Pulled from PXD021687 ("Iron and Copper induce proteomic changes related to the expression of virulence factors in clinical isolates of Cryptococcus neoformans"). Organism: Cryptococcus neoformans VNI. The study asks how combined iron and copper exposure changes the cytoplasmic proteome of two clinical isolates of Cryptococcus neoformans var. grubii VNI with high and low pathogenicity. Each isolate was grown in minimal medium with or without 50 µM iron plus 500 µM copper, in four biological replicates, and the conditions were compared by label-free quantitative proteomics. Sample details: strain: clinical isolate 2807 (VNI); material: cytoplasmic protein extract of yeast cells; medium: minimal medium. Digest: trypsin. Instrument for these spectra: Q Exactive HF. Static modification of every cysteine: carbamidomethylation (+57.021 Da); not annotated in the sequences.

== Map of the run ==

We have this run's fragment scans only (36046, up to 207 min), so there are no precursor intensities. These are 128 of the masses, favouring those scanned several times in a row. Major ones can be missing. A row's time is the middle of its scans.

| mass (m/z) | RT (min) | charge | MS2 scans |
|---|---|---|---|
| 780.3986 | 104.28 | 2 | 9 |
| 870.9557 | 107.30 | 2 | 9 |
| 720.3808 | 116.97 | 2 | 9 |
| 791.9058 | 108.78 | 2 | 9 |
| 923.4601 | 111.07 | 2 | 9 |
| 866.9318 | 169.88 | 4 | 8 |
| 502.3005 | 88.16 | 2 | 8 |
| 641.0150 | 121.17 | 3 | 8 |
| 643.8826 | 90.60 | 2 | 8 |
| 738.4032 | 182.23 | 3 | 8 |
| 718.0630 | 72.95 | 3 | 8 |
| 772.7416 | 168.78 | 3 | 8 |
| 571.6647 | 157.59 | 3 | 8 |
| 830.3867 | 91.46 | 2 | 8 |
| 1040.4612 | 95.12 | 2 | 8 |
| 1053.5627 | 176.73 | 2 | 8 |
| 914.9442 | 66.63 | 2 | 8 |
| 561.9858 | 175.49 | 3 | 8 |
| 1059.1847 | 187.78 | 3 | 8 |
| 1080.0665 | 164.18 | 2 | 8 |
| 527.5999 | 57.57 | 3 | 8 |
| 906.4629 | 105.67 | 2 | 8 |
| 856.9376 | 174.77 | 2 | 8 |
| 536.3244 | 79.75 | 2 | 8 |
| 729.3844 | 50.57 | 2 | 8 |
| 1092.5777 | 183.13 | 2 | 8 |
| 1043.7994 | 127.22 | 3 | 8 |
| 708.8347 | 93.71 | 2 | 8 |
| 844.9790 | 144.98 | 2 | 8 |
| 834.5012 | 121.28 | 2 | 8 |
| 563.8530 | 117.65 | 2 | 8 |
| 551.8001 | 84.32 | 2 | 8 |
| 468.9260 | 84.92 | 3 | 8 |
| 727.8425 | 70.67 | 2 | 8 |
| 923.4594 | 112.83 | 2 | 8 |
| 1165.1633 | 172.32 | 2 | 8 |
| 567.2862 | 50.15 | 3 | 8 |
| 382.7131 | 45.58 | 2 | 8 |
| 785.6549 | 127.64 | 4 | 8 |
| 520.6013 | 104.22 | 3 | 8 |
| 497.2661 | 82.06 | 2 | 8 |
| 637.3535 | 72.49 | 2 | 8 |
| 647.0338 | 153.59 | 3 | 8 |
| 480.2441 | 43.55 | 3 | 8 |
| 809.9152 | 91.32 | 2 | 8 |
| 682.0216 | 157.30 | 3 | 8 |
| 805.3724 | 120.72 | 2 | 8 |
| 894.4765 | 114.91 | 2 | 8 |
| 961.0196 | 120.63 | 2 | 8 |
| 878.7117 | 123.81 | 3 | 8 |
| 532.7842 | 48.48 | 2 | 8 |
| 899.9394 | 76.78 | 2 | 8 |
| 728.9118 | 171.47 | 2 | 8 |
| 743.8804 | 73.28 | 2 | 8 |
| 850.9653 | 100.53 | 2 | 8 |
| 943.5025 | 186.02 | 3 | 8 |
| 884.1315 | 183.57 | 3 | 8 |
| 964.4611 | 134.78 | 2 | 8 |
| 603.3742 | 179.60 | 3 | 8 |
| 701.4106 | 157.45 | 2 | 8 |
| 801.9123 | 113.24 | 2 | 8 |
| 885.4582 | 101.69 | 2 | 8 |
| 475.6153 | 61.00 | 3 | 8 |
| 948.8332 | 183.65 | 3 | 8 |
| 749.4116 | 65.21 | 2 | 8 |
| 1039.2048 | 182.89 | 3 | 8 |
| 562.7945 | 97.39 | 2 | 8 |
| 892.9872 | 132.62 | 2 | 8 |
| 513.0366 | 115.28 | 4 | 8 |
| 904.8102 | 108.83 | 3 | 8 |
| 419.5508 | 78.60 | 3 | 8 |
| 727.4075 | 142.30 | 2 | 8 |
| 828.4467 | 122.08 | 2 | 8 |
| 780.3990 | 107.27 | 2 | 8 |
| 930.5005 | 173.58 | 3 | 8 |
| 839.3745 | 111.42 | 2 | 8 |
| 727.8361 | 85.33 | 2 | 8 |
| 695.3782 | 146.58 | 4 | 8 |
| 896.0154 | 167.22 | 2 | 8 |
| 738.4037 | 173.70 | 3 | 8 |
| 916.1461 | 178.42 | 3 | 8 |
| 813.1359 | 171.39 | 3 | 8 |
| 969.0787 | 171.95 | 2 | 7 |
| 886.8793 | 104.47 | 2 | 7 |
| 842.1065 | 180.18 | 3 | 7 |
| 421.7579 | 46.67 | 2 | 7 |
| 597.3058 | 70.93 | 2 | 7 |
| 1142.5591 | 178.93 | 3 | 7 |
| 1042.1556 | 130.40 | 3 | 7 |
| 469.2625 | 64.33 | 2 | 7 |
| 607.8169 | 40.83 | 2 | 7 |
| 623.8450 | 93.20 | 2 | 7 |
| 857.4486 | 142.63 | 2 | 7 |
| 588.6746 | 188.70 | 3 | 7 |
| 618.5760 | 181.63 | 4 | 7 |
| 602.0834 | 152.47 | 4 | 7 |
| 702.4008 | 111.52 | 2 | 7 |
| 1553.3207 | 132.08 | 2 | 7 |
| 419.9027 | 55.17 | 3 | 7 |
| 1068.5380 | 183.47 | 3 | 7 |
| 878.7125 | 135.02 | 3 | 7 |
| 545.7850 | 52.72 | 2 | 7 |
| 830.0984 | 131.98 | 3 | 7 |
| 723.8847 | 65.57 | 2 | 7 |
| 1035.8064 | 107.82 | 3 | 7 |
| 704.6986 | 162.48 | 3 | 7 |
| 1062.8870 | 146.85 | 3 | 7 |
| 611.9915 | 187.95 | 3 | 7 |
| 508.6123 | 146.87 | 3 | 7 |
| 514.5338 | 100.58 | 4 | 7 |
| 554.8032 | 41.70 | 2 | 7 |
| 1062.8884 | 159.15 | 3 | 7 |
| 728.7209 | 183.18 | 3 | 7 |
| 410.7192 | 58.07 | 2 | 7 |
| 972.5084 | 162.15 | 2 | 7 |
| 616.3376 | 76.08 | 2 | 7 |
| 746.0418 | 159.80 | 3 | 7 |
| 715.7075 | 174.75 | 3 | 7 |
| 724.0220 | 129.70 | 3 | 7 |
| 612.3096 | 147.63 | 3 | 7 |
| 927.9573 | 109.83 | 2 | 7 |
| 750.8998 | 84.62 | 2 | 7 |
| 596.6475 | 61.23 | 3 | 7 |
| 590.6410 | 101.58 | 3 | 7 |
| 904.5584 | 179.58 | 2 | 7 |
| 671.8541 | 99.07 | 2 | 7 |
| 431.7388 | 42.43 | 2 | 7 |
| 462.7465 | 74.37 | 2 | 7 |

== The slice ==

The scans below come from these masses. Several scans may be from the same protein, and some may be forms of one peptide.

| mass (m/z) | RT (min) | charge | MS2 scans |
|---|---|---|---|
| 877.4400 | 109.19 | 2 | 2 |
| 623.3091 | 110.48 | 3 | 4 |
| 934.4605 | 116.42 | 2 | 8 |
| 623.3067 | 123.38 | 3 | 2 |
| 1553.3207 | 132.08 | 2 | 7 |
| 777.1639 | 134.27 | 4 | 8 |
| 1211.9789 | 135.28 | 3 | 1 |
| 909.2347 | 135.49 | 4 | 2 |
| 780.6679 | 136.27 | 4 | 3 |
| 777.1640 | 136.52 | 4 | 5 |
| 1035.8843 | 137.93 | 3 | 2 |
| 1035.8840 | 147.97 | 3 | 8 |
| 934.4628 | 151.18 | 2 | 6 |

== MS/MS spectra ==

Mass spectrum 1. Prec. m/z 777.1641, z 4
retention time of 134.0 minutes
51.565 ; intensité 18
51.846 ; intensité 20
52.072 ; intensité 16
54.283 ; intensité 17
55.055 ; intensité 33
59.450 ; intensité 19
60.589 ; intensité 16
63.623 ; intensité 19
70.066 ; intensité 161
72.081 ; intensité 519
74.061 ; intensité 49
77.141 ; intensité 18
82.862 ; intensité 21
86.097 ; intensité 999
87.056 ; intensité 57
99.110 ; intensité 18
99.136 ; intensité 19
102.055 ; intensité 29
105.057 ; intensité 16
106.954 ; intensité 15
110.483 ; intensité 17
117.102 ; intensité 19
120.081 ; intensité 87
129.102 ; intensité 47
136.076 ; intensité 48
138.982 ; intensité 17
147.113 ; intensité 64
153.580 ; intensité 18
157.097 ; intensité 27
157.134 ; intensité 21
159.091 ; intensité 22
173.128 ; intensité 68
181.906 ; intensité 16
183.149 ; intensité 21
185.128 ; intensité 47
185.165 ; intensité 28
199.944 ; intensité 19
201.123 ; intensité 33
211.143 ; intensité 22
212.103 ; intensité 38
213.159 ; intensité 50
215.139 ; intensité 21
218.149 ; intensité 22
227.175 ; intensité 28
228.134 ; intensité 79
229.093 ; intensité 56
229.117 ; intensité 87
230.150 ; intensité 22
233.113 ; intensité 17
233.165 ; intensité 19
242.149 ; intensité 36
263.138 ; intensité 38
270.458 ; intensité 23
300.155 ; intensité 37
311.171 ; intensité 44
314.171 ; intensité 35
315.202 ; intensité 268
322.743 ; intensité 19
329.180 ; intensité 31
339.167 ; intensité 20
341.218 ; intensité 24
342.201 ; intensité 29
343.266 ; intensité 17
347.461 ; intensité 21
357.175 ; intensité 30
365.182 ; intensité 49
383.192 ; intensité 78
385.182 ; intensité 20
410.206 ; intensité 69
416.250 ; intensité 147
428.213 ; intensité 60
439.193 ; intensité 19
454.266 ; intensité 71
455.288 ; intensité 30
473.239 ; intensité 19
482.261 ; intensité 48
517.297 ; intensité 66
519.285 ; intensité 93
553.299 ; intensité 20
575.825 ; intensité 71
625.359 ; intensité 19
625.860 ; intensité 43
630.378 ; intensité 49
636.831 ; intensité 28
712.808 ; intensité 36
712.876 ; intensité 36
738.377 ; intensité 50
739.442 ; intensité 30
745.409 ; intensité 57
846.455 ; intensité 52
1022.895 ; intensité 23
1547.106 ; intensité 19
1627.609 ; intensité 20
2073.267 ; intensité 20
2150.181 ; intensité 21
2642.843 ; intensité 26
What each peak is: y1 at 147.113, y1^2 at 74.061, y2 at 218.149, y3 at 315.202, y4 at 416.250, y5 at 517.297, y6 at 630.378, y7 at 745.409, y8 at 846.455, y12^2 at 636.831, b2 at 185.128, b3 at 314.171, b4 at 428.213, b7 at 738.377, y1-H2O at 129.102, y2-NH3 at 201.123, b4-H2O at 410.206, a2 at 157.134, int GV at 157.097, int VL-CO at 185.165, int NP at 212.103, int VL at 213.159, int IT at 215.139, int LL at 227.175, int AGV at 228.134, int NN at 229.093, int VE at 229.117, int VEA at 300.155, int PNV at 311.171, int LVE at 342.201, int VEAG at 357.175, int GVNN at 385.182, int LLVE at 455.288, P immonium at 70.066, V immonium at 72.081, L/I immonium at 86.097, N immonium at 87.056, E immonium at 102.055
Matches:
- LAENPNVSVLLVEAGVNNPSEITDITTPAK, probability 90%
From: Glucose-methanol-choline oxidoreductase (CNAG_05258, J9VS38)

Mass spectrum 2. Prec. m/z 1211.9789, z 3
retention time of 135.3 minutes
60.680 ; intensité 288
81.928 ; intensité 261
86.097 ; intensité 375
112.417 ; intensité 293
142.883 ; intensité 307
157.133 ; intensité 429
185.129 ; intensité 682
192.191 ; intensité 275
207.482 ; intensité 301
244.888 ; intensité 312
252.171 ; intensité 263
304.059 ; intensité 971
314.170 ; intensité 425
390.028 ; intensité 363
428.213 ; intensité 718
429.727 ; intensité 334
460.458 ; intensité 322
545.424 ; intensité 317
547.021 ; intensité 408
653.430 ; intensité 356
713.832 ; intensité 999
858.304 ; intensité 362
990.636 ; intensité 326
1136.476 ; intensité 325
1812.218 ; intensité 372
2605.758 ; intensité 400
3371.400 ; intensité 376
Relative to scan 1, the neutral mass is about 528.29 Da heavier. Recurring here: scan 1's b2, b3 and b4.
What each peak is: b2 at 185.129, b3 at 314.170, b4 at 428.213, a2 at 157.133, L/I immonium at 86.097
Matches:
- LAENPNVSVLLVEAGVNNPSEITDITTPAKAMGLR, probability 60%
From: Glucose-methanol-choline oxidoreductase (CNAG_05258, J9VS38), if the peptide is right

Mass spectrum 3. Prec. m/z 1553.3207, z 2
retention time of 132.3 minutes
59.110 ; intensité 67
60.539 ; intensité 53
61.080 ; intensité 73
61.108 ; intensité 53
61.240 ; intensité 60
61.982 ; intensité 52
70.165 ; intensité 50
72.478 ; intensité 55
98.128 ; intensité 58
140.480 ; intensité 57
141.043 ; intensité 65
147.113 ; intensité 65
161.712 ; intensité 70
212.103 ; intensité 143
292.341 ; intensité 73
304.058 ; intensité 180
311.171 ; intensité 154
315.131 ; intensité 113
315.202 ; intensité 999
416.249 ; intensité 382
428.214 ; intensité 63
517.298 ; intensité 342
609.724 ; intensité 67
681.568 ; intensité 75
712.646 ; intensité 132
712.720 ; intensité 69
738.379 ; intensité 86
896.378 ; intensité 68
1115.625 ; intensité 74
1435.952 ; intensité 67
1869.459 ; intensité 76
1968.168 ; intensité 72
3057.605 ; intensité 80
Same neutral mass as scan 1, at another charge, but 2 min earlier. The peaks in common include scan 1's b4, b7, y1, y3, y4 and y5.
What each peak is: y1 at 147.113, y3 at 315.202, y4 at 416.249, y5 at 517.298, b4 at 428.214, b7 at 738.379, int NP at 212.103, int PNV at 311.171, int AEN at 315.131
Matches:
- LAENPNVSVLLVEAGVNNPSEITDITTPAK, probability 60%
From: Glucose-methanol-choline oxidoreductase (CNAG_05258, J9VS38), if the peptide is right

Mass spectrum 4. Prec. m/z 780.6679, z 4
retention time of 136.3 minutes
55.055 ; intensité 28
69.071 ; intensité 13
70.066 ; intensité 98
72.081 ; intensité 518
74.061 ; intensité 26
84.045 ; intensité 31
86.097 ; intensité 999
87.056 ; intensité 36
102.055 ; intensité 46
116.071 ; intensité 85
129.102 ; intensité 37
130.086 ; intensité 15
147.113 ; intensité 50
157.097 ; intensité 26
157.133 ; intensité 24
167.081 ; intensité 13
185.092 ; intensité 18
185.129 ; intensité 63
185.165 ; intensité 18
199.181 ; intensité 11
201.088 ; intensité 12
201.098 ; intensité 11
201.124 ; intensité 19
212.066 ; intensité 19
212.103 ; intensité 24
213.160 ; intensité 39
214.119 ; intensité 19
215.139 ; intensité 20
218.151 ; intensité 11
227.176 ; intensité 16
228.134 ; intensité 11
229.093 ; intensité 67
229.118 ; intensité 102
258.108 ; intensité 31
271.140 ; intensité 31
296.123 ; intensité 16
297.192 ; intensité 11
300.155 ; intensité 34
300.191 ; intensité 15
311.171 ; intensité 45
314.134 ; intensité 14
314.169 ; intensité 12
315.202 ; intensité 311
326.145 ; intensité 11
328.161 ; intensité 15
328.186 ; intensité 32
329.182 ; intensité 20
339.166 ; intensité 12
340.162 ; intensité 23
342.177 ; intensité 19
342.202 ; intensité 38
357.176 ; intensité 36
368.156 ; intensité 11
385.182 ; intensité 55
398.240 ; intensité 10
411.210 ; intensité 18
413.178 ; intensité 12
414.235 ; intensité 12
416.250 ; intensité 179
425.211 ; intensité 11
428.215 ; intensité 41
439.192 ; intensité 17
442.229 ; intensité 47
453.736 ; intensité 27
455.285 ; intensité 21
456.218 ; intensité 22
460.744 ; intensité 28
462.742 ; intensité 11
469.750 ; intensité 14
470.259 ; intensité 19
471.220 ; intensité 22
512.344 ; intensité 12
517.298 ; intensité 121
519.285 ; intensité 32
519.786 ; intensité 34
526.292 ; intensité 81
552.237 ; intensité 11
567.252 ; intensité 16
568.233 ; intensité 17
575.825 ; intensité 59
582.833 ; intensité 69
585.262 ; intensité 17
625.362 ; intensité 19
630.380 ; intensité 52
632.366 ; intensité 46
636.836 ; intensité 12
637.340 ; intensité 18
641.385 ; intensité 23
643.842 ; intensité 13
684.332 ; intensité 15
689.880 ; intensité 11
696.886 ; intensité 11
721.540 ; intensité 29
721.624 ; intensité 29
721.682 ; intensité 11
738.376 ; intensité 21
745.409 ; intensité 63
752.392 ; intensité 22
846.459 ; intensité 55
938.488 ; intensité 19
What each peak is: y1 at 147.113, y1^2 at 74.061, y2 at 218.151, y3 at 315.202, y4 at 416.250, y5 at 517.298, y6 at 630.380, y7 at 745.409, y8 at 846.459, y12^2 at 636.836, b2 at 185.129, b3 at 328.186, b4 at 442.229, b7 at 752.392, b9 at 938.488, y1-H2O at 129.102, y1-NH3 at 130.086, y2-NH3 at 201.124, y3-H2O at 297.192, y4-H2O at 398.240, a2 at 157.133, a3 at 300.191, a4 at 414.235, int GV at 157.097, int PS-H2O at 167.081, int PS at 185.092, int VL-CO at 185.165, int LL-CO at 199.181, int EA at 201.088, int NN-CO at 201.098, int NP at 212.103, int VL at 213.160, int NV at 214.119, int IT at 215.139, int LL at 227.176, int AGV at 228.134, int NN at 229.093, int VE at 229.118, int E[Methyl]N at 258.108, int GVN at 271.140, int PSE-H2O at 296.123, int VEA at 300.155, int PNV at 311.171, int PSE at 314.134, int NPN at 326.145, int VNN at 328.161, int AGVN at 342.177, int LVE at 342.202, int VEAG at 357.176, int GVNN at 385.182, int NNPS at 413.178, int NPNV at 425.211, int LLVE at 455.285, P immonium at 70.066, V immonium at 72.081, E-H2O immonium at 84.045, L/I immonium at 86.097, N immonium at 87.056, E immonium at 102.055, y12^2 13C at 637.340
Matches:
- LAE[Methyl]NPNVSVLLVEAGVNNPSEITDITTPAK, probability 35%
From: Glucose-methanol-choline oxidoreductase (CNAG_05258, J9VS38), if the peptide is right

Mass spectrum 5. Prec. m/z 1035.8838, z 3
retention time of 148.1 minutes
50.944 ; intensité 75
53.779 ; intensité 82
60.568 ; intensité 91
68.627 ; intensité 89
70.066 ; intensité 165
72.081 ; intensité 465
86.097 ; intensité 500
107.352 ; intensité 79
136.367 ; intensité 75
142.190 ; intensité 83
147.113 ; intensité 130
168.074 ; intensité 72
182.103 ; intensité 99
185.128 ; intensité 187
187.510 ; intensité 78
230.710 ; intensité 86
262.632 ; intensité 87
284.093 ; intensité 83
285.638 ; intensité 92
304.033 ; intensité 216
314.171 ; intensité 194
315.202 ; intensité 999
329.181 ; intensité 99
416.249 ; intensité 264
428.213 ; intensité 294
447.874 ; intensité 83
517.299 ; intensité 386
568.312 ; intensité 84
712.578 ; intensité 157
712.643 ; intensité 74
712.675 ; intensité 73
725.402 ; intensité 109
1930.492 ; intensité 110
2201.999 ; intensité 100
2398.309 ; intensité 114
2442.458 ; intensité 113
Same neutral mass as scan 1, at another charge, but 14 min later. The peaks in common include scan 1's b2, b3, b4, y1, y3, y4 and y5.
What each peak is: y1 at 147.113, y3 at 315.202, y4 at 416.249, y5 at 517.299, b2 at 185.128, b3 at 314.171, b4 at 428.213, P immonium at 70.066, V immonium at 72.081, L/I immonium at 86.097
Matches:
- LAENPNVSVLLVEAGVNNPSEITDITTPAK, probability 60%
From: Glucose-methanol-choline oxidoreductase (CNAG_05258, J9VS38), if the peptide is right

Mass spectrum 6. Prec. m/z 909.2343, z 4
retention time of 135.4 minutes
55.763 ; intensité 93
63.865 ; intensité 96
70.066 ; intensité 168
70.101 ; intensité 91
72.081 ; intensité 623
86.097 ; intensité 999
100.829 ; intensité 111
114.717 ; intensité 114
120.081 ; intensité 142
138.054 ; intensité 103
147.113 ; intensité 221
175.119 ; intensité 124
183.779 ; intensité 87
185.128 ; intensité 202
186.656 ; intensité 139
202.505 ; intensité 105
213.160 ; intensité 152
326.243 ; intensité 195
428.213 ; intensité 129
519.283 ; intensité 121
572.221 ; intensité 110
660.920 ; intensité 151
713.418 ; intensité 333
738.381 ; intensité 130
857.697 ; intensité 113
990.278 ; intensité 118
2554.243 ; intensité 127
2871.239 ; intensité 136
Compared with scan 1, this peptide measures about 528.28 Da heavier. The peaks in common include that scan's b2, b4 and b7.
What each peak is: y1 at 175.119, b2 at 185.128, b4 at 428.213, b7 at 738.381, int VL at 213.160, int VLL at 326.243, P immonium at 70.066, V immonium at 72.081, L/I immonium at 86.097
Matches:
- LAENPNVSVLLVEAGVNNPSEITDITTPAKAMGLR, probability 60%
From: Glucose-methanol-choline oxidoreductase (CNAG_05258, J9VS38), if the peptide is right

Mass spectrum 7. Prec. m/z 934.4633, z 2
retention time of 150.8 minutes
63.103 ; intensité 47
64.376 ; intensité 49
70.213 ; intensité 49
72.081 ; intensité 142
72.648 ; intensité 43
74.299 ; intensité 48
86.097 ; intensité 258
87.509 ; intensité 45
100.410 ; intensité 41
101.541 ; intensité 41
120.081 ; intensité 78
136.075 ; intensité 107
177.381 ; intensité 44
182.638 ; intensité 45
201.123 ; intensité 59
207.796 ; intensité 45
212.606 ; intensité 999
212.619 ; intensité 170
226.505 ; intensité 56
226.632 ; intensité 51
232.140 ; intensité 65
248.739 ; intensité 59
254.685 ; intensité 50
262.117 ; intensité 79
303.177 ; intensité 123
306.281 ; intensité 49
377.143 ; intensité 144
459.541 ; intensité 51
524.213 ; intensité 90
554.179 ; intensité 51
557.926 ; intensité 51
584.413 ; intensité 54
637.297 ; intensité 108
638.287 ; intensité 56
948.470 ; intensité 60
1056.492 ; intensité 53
What each peak is: y2 at 232.140, y3 at 303.177, b2 at 262.117, b3 at 377.143, b4 at 524.213, b5 at 637.297, V immonium at 72.081, L/I immonium at 86.097, F immonium at 120.081
Matches:
- NFDFIVLGGGAGGCTVAGR, probability 90%
From: Glucose-methanol-choline oxidoreductase (CNAG_05258, J9VS38)

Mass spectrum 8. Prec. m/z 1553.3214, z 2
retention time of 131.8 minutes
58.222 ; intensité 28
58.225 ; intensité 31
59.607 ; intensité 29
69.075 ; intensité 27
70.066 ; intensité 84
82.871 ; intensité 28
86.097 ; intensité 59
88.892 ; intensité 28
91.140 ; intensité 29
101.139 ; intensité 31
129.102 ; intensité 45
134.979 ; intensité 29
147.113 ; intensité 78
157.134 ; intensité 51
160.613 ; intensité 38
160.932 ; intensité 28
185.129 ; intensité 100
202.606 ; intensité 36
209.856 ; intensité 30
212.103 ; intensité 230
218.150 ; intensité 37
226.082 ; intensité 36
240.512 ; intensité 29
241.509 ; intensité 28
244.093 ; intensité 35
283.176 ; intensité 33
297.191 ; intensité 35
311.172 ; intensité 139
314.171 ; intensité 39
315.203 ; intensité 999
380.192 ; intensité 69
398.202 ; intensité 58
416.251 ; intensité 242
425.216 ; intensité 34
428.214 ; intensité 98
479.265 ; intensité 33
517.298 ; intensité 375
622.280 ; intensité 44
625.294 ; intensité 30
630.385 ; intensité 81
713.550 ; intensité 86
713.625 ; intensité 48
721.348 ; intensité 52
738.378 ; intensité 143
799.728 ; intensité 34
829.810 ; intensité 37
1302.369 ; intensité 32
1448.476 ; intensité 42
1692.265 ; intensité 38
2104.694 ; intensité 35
Same neutral mass as scan 1, in a different charge state, but 2 min earlier. The peaks in common include scan 1's b4, b7, y1, y2, y3, y4, y5 and y6.
What each peak is: y1 at 147.113, y2 at 218.150, y3 at 315.203, y4 at 416.251, y5 at 517.298, y6 at 630.385, b2 at 185.129, b3 at 314.171, b4 at 428.214, b7 at 738.378, y1-H2O at 129.102, y3-H2O at 297.191, b6-NH3 at 622.280, b7-NH3 at 721.348, a2 at 157.134, int NP at 212.103, int EN-H2O at 226.082, int EN at 244.093, int PNV at 311.172, int PNVS at 398.202, int NPNV at 425.216, P immonium at 70.066, L/I immonium at 86.097
Matches:
- LAENPNVSVLLVEAGVNNPSEITDITTPAK, probability 90%
From: Glucose-methanol-choline oxidoreductase (CNAG_05258, J9VS38)

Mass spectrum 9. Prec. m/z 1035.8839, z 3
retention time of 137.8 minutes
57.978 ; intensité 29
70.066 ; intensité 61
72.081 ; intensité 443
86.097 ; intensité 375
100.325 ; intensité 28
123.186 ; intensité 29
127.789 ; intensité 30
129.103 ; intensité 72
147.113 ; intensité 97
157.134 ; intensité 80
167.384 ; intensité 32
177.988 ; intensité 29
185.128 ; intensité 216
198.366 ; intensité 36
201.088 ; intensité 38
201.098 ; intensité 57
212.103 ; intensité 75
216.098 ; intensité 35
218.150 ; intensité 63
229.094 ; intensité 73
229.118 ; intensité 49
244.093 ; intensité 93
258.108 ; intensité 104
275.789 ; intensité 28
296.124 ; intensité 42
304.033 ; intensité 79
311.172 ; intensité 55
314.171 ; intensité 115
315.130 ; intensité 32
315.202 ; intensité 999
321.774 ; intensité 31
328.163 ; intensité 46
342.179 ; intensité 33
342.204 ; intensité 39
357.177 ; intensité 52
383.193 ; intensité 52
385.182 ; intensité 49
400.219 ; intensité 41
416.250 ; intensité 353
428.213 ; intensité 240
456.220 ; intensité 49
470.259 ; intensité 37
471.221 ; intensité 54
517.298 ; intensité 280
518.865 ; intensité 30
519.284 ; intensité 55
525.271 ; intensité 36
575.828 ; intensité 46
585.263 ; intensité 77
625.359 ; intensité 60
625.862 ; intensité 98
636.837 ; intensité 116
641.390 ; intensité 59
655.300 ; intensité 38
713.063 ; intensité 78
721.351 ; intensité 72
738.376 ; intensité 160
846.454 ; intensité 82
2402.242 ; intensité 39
The same neutral mass as scan 8, in a different charge state, but 6 min later. Recurring here: that scan's b3, b4, b7, y1, y2, y3, y4 and y5.
What each peak is: y1 at 147.113, y2 at 218.150, y3 at 315.202, y4 at 416.250, y5 at 517.298, y8 at 846.454, y12^2 at 636.837, b2 at 185.128, b3 at 314.171, b4 at 428.213, b5 at 525.271, b7 at 738.376, y1-H2O at 129.103, b7-NH3 at 721.351, a2 at 157.134, a4 at 400.219, int AE at 201.088, int NN-CO at 201.098, int NP at 212.103, int EN-CO at 216.098, int NN at 229.094, int VE at 229.118, int EN at 244.093, int EAG at 258.108, int PNV at 311.172, int AEN at 315.130, int VNN at 328.163, int AGVN at 342.179, int LVE at 342.204, int VEAG at 357.177, int GVNN at 385.182, P immonium at 70.066, V immonium at 72.081, L/I immonium at 86.097
Matches:
- LAENPNVSVLLVEAGVNNPSEITDITTPAK, probability 90%
From: Glucose-methanol-choline oxidoreductase (CNAG_05258, J9VS38)

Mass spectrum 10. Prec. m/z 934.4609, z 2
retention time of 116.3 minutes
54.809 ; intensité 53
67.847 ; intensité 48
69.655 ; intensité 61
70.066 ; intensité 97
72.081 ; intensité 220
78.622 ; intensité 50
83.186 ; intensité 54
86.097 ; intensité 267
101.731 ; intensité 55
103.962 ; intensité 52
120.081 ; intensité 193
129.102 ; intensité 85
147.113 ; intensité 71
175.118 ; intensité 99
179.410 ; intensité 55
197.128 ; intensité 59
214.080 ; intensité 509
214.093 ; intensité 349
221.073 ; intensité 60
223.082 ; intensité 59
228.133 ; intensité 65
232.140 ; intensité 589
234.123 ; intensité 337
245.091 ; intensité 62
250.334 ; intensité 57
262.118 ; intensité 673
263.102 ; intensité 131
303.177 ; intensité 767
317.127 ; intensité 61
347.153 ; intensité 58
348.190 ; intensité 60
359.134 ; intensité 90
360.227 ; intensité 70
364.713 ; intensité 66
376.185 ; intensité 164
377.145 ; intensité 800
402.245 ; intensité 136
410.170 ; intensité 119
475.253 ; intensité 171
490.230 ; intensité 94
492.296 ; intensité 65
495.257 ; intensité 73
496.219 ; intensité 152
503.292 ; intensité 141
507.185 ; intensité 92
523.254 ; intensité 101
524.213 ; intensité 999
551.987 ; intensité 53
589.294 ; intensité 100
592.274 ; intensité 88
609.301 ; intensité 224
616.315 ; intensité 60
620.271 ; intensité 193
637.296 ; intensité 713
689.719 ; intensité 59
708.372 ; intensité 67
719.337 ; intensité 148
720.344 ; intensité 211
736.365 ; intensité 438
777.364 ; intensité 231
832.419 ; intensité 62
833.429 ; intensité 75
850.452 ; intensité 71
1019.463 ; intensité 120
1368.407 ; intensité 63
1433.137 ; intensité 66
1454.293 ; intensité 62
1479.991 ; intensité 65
The same precursor as scan 7, but 35 min earlier. Recurring here: scan 7's b2, b3, b4, b5, y2 and y3.
What each peak is: y1 at 175.118, y2 at 232.140, y3 at 303.177, y4 at 402.245, y5 at 503.292, y7 at 720.344, y8 at 777.364, y12 at 1019.463, y14^2 at 616.315, b2 at 262.118, b3 at 377.145, b4 at 524.213, b5 at 637.296, b6 at 736.365, b2-NH3 at 245.091, b3-H2O at 359.134, b4-NH3 at 507.185, b5-NH3 at 620.271, b6-NH3 at 719.337, b7-NH3 at 832.419, a2 at 234.123, a4 at 496.219, a5 at 609.301, a6 at 708.372, int LGG at 228.133, int FD at 263.102, int FIV at 360.227, int DFI at 376.185, int FDF at 410.170, int DFIV at 475.253, int FDFI at 523.254, V immonium at 72.081, L/I immonium at 86.097, F immonium at 120.081
Matches:
- NFDFIVLGGGAGGCTVAGR, probability 99%
From: Glucose-methanol-choline oxidoreductase (CNAG_05258, J9VS38)

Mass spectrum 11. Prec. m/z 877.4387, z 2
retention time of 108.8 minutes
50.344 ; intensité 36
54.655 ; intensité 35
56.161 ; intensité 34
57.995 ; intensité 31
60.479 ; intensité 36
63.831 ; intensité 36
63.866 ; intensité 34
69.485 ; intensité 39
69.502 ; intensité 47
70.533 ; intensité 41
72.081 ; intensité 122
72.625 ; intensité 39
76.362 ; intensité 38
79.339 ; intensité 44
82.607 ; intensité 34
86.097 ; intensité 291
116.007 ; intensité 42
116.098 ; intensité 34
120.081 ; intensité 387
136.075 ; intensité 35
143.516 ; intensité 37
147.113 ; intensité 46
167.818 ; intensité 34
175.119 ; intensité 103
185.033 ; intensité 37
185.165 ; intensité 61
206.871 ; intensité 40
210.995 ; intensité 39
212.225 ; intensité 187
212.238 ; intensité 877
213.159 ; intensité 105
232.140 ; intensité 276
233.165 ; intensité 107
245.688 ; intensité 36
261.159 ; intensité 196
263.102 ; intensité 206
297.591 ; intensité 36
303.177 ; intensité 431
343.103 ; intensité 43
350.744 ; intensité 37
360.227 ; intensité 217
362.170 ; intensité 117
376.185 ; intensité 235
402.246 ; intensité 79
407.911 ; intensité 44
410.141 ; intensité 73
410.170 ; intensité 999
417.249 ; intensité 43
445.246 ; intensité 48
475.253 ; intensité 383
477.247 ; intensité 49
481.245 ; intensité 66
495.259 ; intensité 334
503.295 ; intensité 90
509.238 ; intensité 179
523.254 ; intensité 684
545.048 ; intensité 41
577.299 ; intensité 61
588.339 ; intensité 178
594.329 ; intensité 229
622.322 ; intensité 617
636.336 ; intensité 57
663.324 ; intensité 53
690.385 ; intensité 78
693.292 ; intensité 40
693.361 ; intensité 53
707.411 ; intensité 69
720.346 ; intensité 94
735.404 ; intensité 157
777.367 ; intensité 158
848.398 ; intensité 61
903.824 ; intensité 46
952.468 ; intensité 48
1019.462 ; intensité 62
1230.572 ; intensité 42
Compared with scan 10, this peptide measures about 114.04 Da lighter. Recurring here: that scan's y1, y2, y3, y4, y5, y7, y8 and y12. Shifted by that mass: scan 10's b3 to 263.102 (b2 here), b4 to 410.170 (b3 here), b5 to 523.254 (b4 here), b6 to 622.322 (b5 here).
What each peak is: y1 at 175.119, y2 at 232.140, y3 at 303.177, y4 at 402.246, y5 at 503.295, y6 at 663.324, y7 at 720.346, y8 at 777.367, y9 at 848.398, y12 at 1019.462, b2 at 263.102, b3 at 410.170, b4 at 523.254, b5 at 622.322, b6 at 735.404, a4 at 495.259, a5 at 594.329, a6 at 707.411, int IV-CO at 185.165, int IV at 213.159, int FI-CO at 233.165, int FI at 261.159, int FIV at 360.227, int DFI at 376.185, int DFIV at 475.253, V immonium at 72.081, L/I immonium at 86.097, F immonium at 120.081
Matches:
- FDFIVLGGGAGGCTVAGR, probability 99%
From: Glucose-methanol-choline oxidoreductase (CNAG_05258, J9VS38)

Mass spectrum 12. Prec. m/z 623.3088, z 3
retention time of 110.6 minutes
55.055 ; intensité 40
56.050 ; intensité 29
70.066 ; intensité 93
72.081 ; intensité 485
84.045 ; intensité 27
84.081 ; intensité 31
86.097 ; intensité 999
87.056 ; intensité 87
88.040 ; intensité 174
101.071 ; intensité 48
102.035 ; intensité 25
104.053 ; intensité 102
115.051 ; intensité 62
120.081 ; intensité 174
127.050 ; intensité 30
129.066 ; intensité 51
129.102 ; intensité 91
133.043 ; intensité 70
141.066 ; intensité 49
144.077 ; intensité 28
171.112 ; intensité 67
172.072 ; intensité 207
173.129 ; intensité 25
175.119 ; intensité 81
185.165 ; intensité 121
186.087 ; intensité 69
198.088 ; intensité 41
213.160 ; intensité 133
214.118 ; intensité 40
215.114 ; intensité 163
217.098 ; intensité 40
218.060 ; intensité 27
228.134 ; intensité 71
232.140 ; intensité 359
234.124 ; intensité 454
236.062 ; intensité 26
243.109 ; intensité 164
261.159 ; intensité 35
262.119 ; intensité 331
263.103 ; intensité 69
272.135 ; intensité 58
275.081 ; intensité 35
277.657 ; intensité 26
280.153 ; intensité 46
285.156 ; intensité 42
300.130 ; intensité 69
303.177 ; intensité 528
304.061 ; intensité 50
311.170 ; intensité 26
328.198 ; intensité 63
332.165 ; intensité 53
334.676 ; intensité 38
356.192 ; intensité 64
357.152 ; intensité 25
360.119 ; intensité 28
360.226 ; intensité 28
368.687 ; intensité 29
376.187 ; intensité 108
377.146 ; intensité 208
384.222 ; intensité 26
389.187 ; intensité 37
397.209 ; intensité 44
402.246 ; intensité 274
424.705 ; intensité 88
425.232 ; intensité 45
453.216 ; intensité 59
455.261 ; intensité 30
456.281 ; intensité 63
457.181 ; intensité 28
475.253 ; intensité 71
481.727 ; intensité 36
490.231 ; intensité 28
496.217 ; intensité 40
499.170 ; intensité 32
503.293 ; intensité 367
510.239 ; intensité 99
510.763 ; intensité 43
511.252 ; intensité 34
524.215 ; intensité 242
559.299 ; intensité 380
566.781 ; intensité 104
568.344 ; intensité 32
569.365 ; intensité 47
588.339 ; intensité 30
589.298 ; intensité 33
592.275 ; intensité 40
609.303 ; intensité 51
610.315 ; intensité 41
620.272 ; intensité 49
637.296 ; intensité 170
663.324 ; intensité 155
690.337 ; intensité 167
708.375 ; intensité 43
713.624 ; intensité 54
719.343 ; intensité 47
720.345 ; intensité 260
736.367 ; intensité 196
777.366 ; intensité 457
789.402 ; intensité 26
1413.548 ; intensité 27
The same neutral mass as scan 10, at another charge, but 6 min earlier. The peaks in common include that scan's b6, y1, y2, y3, y4, y5, y7 and y8.
What each peak is: y1 at 175.119, y2 at 232.140, y3 at 303.177, y4 at 402.246, y5 at 503.293, y6 at 663.324, y6^2 at 332.165, y7 at 720.345, y8 at 777.366, y8^2 at 389.187, y9^2 at 424.705, y10^2 at 453.216, y11^2 at 481.727, y12^2 at 510.239, y13^2 at 566.781, b2 at 262.119, b3 at 377.146, b4 at 524.215, b5 at 637.296, b6 at 736.367, y2-NH3 at 215.114, b3-NH3 at 360.119, b5-NH3 at 620.272, b6-NH3 at 719.343, a1 at 87.056, a2 at 234.124, a4 at 496.217, a5 at 609.303, a6 at 708.375, int GA-CO at 101.071, int GG at 115.051, int GA at 129.066, int LG at 171.112, int GGG at 172.072, int IV-CO at 185.165, int GGA at 186.087, int IV at 213.160, int GC at 218.060, int LGG at 228.134, int GGGA at 243.109, int FI at 261.159, int FD at 263.103, int GGC at 275.081, int LGGG at 285.156, int FIV at 360.226, int DFI at 376.187, int DFIV at 475.253, V immonium at 72.081, L/I immonium at 86.097, D immonium at 88.040, F immonium at 120.081, C(cam) immonium at 133.043
Matches:
- NFDFIVLGGGAGGCTVAGR, probability 99%
From: Glucose-methanol-choline oxidoreductase (CNAG_05258, J9VS38)
Likely also present: IKLDVPLADNVMPTWR/3 at m/z 623.34, with y4 at 559.299, b5 at 569.365, y5 at 690.337, y6 at 789.402

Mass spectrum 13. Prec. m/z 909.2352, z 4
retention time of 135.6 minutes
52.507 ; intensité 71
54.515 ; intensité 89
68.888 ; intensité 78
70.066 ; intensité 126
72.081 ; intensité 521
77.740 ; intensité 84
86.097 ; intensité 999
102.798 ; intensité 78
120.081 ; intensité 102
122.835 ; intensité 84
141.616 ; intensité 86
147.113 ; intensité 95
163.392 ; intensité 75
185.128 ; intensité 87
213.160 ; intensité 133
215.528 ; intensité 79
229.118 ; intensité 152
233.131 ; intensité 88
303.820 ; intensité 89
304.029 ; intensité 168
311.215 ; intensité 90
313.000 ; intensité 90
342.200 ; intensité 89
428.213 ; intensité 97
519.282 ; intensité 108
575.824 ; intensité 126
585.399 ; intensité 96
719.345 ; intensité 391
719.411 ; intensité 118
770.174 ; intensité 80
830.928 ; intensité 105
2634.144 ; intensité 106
What each peak is: b2 at 185.128, b4 at 428.213, int LVE at 342.200, P immonium at 70.066, V immonium at 72.081, L/I immonium at 86.097
Matches:
- LAENPNVSVLLVEAGVNNPSEITDITTPAKAMGLR, probability 60%
From: Glucose-methanol-choline oxidoreductase (CNAG_05258, J9VS38), if the peptide is right

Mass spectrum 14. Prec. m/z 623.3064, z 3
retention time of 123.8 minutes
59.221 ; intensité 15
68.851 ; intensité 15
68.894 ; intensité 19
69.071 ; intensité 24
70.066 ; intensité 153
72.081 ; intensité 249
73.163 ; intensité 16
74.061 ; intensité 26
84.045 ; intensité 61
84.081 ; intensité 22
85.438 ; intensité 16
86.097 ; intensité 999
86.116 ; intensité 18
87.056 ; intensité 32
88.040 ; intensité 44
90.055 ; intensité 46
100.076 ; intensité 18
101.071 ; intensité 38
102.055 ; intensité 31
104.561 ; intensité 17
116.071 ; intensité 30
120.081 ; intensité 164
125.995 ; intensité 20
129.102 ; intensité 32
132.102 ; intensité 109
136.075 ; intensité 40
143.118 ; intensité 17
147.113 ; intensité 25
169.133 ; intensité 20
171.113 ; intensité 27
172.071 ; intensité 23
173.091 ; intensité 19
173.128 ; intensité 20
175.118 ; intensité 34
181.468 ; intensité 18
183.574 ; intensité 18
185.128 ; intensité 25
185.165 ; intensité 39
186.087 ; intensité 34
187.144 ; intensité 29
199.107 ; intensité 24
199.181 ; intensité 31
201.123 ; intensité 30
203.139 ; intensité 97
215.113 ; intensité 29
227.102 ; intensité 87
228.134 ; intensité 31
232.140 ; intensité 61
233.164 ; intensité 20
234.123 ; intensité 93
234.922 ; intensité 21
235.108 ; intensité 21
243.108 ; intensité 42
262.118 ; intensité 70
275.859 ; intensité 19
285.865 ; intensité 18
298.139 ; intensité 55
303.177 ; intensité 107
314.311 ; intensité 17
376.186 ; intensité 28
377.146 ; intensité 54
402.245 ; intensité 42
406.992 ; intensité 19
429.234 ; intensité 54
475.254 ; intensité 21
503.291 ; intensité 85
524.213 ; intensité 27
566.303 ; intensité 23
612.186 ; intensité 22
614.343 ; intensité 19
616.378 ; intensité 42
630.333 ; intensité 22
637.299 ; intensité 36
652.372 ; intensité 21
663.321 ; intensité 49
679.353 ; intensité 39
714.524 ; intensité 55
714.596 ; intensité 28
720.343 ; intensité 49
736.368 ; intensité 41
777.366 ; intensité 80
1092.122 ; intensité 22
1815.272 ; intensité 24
The same precursor as scan 12, but 13 min later. Shared peaks include scan 12's y1, y2, y3, y4, y5, y6, y7 and y8.
What each peak is: y1 at 175.118, y2 at 232.140, y3 at 303.177, y4 at 402.245, y5 at 503.291, y6 at 663.321, y7 at 720.343, y8 at 777.366, b2 at 262.118, b3 at 377.146, b4 at 524.213, b5 at 637.299, b6 at 736.368, y2-NH3 at 215.113, a1 at 87.056, a2 at 234.123, int LG-CO at 143.118, int LG at 171.113, int GGG at 172.071, int TV-CO at 173.128, int GGA at 186.087, int TV at 201.123, int LGG at 228.134, int GGGA at 243.108, int DFI at 376.186, int DFIV at 475.254, V immonium at 72.081, T immonium at 74.061, L/I immonium at 86.097, D immonium at 88.040, F immonium at 120.081
Matches:
- NFDFIVLGGGAGGCTVAGR, probability 99%
From: Glucose-methanol-choline oxidoreductase (CNAG_05258, J9VS38)

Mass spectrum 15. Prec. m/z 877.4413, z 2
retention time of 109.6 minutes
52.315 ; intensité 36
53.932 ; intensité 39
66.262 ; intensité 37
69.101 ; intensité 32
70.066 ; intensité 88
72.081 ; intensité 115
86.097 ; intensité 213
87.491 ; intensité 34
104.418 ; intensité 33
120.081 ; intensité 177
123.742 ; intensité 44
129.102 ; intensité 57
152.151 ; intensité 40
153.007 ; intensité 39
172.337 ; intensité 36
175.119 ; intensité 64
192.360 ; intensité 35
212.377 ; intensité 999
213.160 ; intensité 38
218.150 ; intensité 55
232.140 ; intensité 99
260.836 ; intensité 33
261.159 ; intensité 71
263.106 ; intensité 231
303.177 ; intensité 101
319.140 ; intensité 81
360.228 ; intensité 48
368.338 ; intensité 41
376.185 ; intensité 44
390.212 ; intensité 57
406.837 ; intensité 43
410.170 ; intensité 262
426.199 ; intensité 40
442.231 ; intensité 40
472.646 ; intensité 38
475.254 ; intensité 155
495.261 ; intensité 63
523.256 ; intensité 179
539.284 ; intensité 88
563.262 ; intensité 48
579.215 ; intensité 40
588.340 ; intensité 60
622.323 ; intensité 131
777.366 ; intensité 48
Same precursor as scan 11. Shared peaks include that scan's b2, b3, b4, b5, y1, y2, y3 and y8.
What each peak is: y1 at 175.119, y2 at 232.140, y3 at 303.177, y8 at 777.366, b2 at 263.106, b3 at 410.170, b4 at 523.256, b5 at 622.323, a4 at 495.261, int FIV at 360.228, int DFI at 376.185, int DFIV at 475.254, V immonium at 72.081, L/I immonium at 86.097, F immonium at 120.081
Matches:
- FDFIVLGGGAGGCTVAGR, probability 85%
From: Glucose-methanol-choline oxidoreductase (CNAG_05258, J9VS38)

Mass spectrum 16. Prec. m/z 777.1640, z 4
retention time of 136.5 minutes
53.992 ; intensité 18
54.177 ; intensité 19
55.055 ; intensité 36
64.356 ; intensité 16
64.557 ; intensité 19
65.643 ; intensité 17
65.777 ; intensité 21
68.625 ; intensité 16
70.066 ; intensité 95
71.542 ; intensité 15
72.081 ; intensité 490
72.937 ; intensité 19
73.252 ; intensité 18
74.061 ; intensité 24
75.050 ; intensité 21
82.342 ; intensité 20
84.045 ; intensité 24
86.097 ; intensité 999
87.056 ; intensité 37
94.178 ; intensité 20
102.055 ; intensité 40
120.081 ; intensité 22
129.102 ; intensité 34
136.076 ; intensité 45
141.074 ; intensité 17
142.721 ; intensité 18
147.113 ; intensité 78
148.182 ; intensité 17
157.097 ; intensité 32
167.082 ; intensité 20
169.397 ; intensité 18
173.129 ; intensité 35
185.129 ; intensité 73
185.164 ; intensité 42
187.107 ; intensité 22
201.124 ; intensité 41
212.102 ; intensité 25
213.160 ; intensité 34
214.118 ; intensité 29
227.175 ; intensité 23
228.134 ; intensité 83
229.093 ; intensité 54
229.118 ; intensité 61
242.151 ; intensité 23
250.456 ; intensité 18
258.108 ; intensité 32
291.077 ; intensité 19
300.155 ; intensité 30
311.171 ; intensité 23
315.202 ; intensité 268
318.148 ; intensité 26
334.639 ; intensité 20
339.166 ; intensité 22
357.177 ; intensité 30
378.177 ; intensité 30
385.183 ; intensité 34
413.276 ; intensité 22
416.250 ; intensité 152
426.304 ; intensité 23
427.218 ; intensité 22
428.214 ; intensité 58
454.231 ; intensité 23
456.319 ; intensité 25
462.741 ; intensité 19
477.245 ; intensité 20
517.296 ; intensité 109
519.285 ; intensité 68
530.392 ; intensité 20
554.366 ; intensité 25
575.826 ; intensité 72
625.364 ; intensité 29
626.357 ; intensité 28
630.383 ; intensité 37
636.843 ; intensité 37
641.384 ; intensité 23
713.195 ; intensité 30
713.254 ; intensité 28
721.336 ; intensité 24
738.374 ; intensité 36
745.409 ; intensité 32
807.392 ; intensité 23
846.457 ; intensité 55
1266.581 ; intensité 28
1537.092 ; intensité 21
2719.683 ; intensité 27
Same precursor as scan 1, but 3 min later. Recurring here: that scan's y1^2, y3, y4, y5, y6, y7, y8 and y12^2.
What each peak is: y1 at 147.113, y1^2 at 74.061, y3 at 315.202, y4 at 416.250, y5 at 517.296, y6 at 630.383, y7 at 745.409, y8 at 846.457, y12^2 at 636.843, b2 at 185.129, b4 at 428.214, b7 at 738.374, y1-H2O at 129.102, y2-NH3 at 201.124, b8-H2O at 807.392, int GV at 157.097, int VL-CO at 185.164, int VS at 187.107, int NP at 212.102, int VL at 213.160, int NV at 214.118, int LL at 227.175, int AGV at 228.134, int NN at 229.093, int VE at 229.118, int EAG at 258.108, int VEA at 300.155, int PNV at 311.171, int VEAG at 357.177, int GVNN at 385.183, int SVLL at 413.276, int PSEI at 427.218, P immonium at 70.066, V immonium at 72.081, E-H2O immonium at 84.045, L/I immonium at 86.097, N immonium at 87.056, E immonium at 102.055
Matches:
- LAENPNVSVLLVEAGVNNPSEITDITTPAK, probability 90%
From: Glucose-methanol-choline oxidoreductase (CNAG_05258, J9VS38)

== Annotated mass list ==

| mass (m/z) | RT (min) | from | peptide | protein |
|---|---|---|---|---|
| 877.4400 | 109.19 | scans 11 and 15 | FDFIVLGGGAGGCTVAGR | Glucose-methanol-choline oxidoreductase (J9VS38) |
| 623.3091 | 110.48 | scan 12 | NFDFIVLGGGAGGCTVAGR | Glucose-methanol-choline oxidoreductase (J9VS38) |
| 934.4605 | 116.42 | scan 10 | NFDFIVLGGGAGGCTVAGR | Glucose-methanol-choline oxidoreductase (J9VS38) |
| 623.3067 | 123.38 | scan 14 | NFDFIVLGGGAGGCTVAGR | Glucose-methanol-choline oxidoreductase (J9VS38) |
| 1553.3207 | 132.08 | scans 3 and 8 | LAENPNVSVLLVEAGVNNPSEITDITTPAK | Glucose-methanol-choline oxidoreductase (J9VS38) |
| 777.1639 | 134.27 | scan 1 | LAENPNVSVLLVEAGVNNPSEITDITTPAK | Glucose-methanol-choline oxidoreductase (J9VS38) |
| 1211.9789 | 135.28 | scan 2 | LAENPNVSVLLVEAGVNNPSEITDITTPAKAMGLR (uncertain) | Glucose-methanol-choline oxidoreductase (J9VS38), if the peptide is right |
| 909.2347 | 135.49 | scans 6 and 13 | LAENPNVSVLLVEAGVNNPSEITDITTPAKAMGLR (uncertain) | Glucose-methanol-choline oxidoreductase (J9VS38), if the peptide is right |
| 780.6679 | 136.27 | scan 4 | LAE[Methyl]NPNVSVLLVEAGVNNPSEITDITTPAK (only a guess) | Glucose-methanol-choline oxidoreductase (J9VS38), if the peptide is right |
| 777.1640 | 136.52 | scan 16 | LAENPNVSVLLVEAGVNNPSEITDITTPAK | Glucose-methanol-choline oxidoreductase (J9VS38) |
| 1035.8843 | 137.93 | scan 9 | LAENPNVSVLLVEAGVNNPSEITDITTPAK | Glucose-methanol-choline oxidoreductase (J9VS38) |
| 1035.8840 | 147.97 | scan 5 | LAENPNVSVLLVEAGVNNPSEITDITTPAK (uncertain) | Glucose-methanol-choline oxidoreductase (J9VS38), if the peptide is right |
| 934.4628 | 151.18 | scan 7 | NFDFIVLGGGAGGCTVAGR | Glucose-methanol-choline oxidoreductase (J9VS38) |

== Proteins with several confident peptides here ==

- Scans 1, 7, 8, 9, 10, 11, 12, 14, 15 and 16: 3 peptides of Glucose-methanol-choline oxidoreductase (CNAG_05258, J9VS38). These scans cover residues 14-62 of its 588 residues. Scans 2, 3, 4, 5, 6 and 13 may belong here too.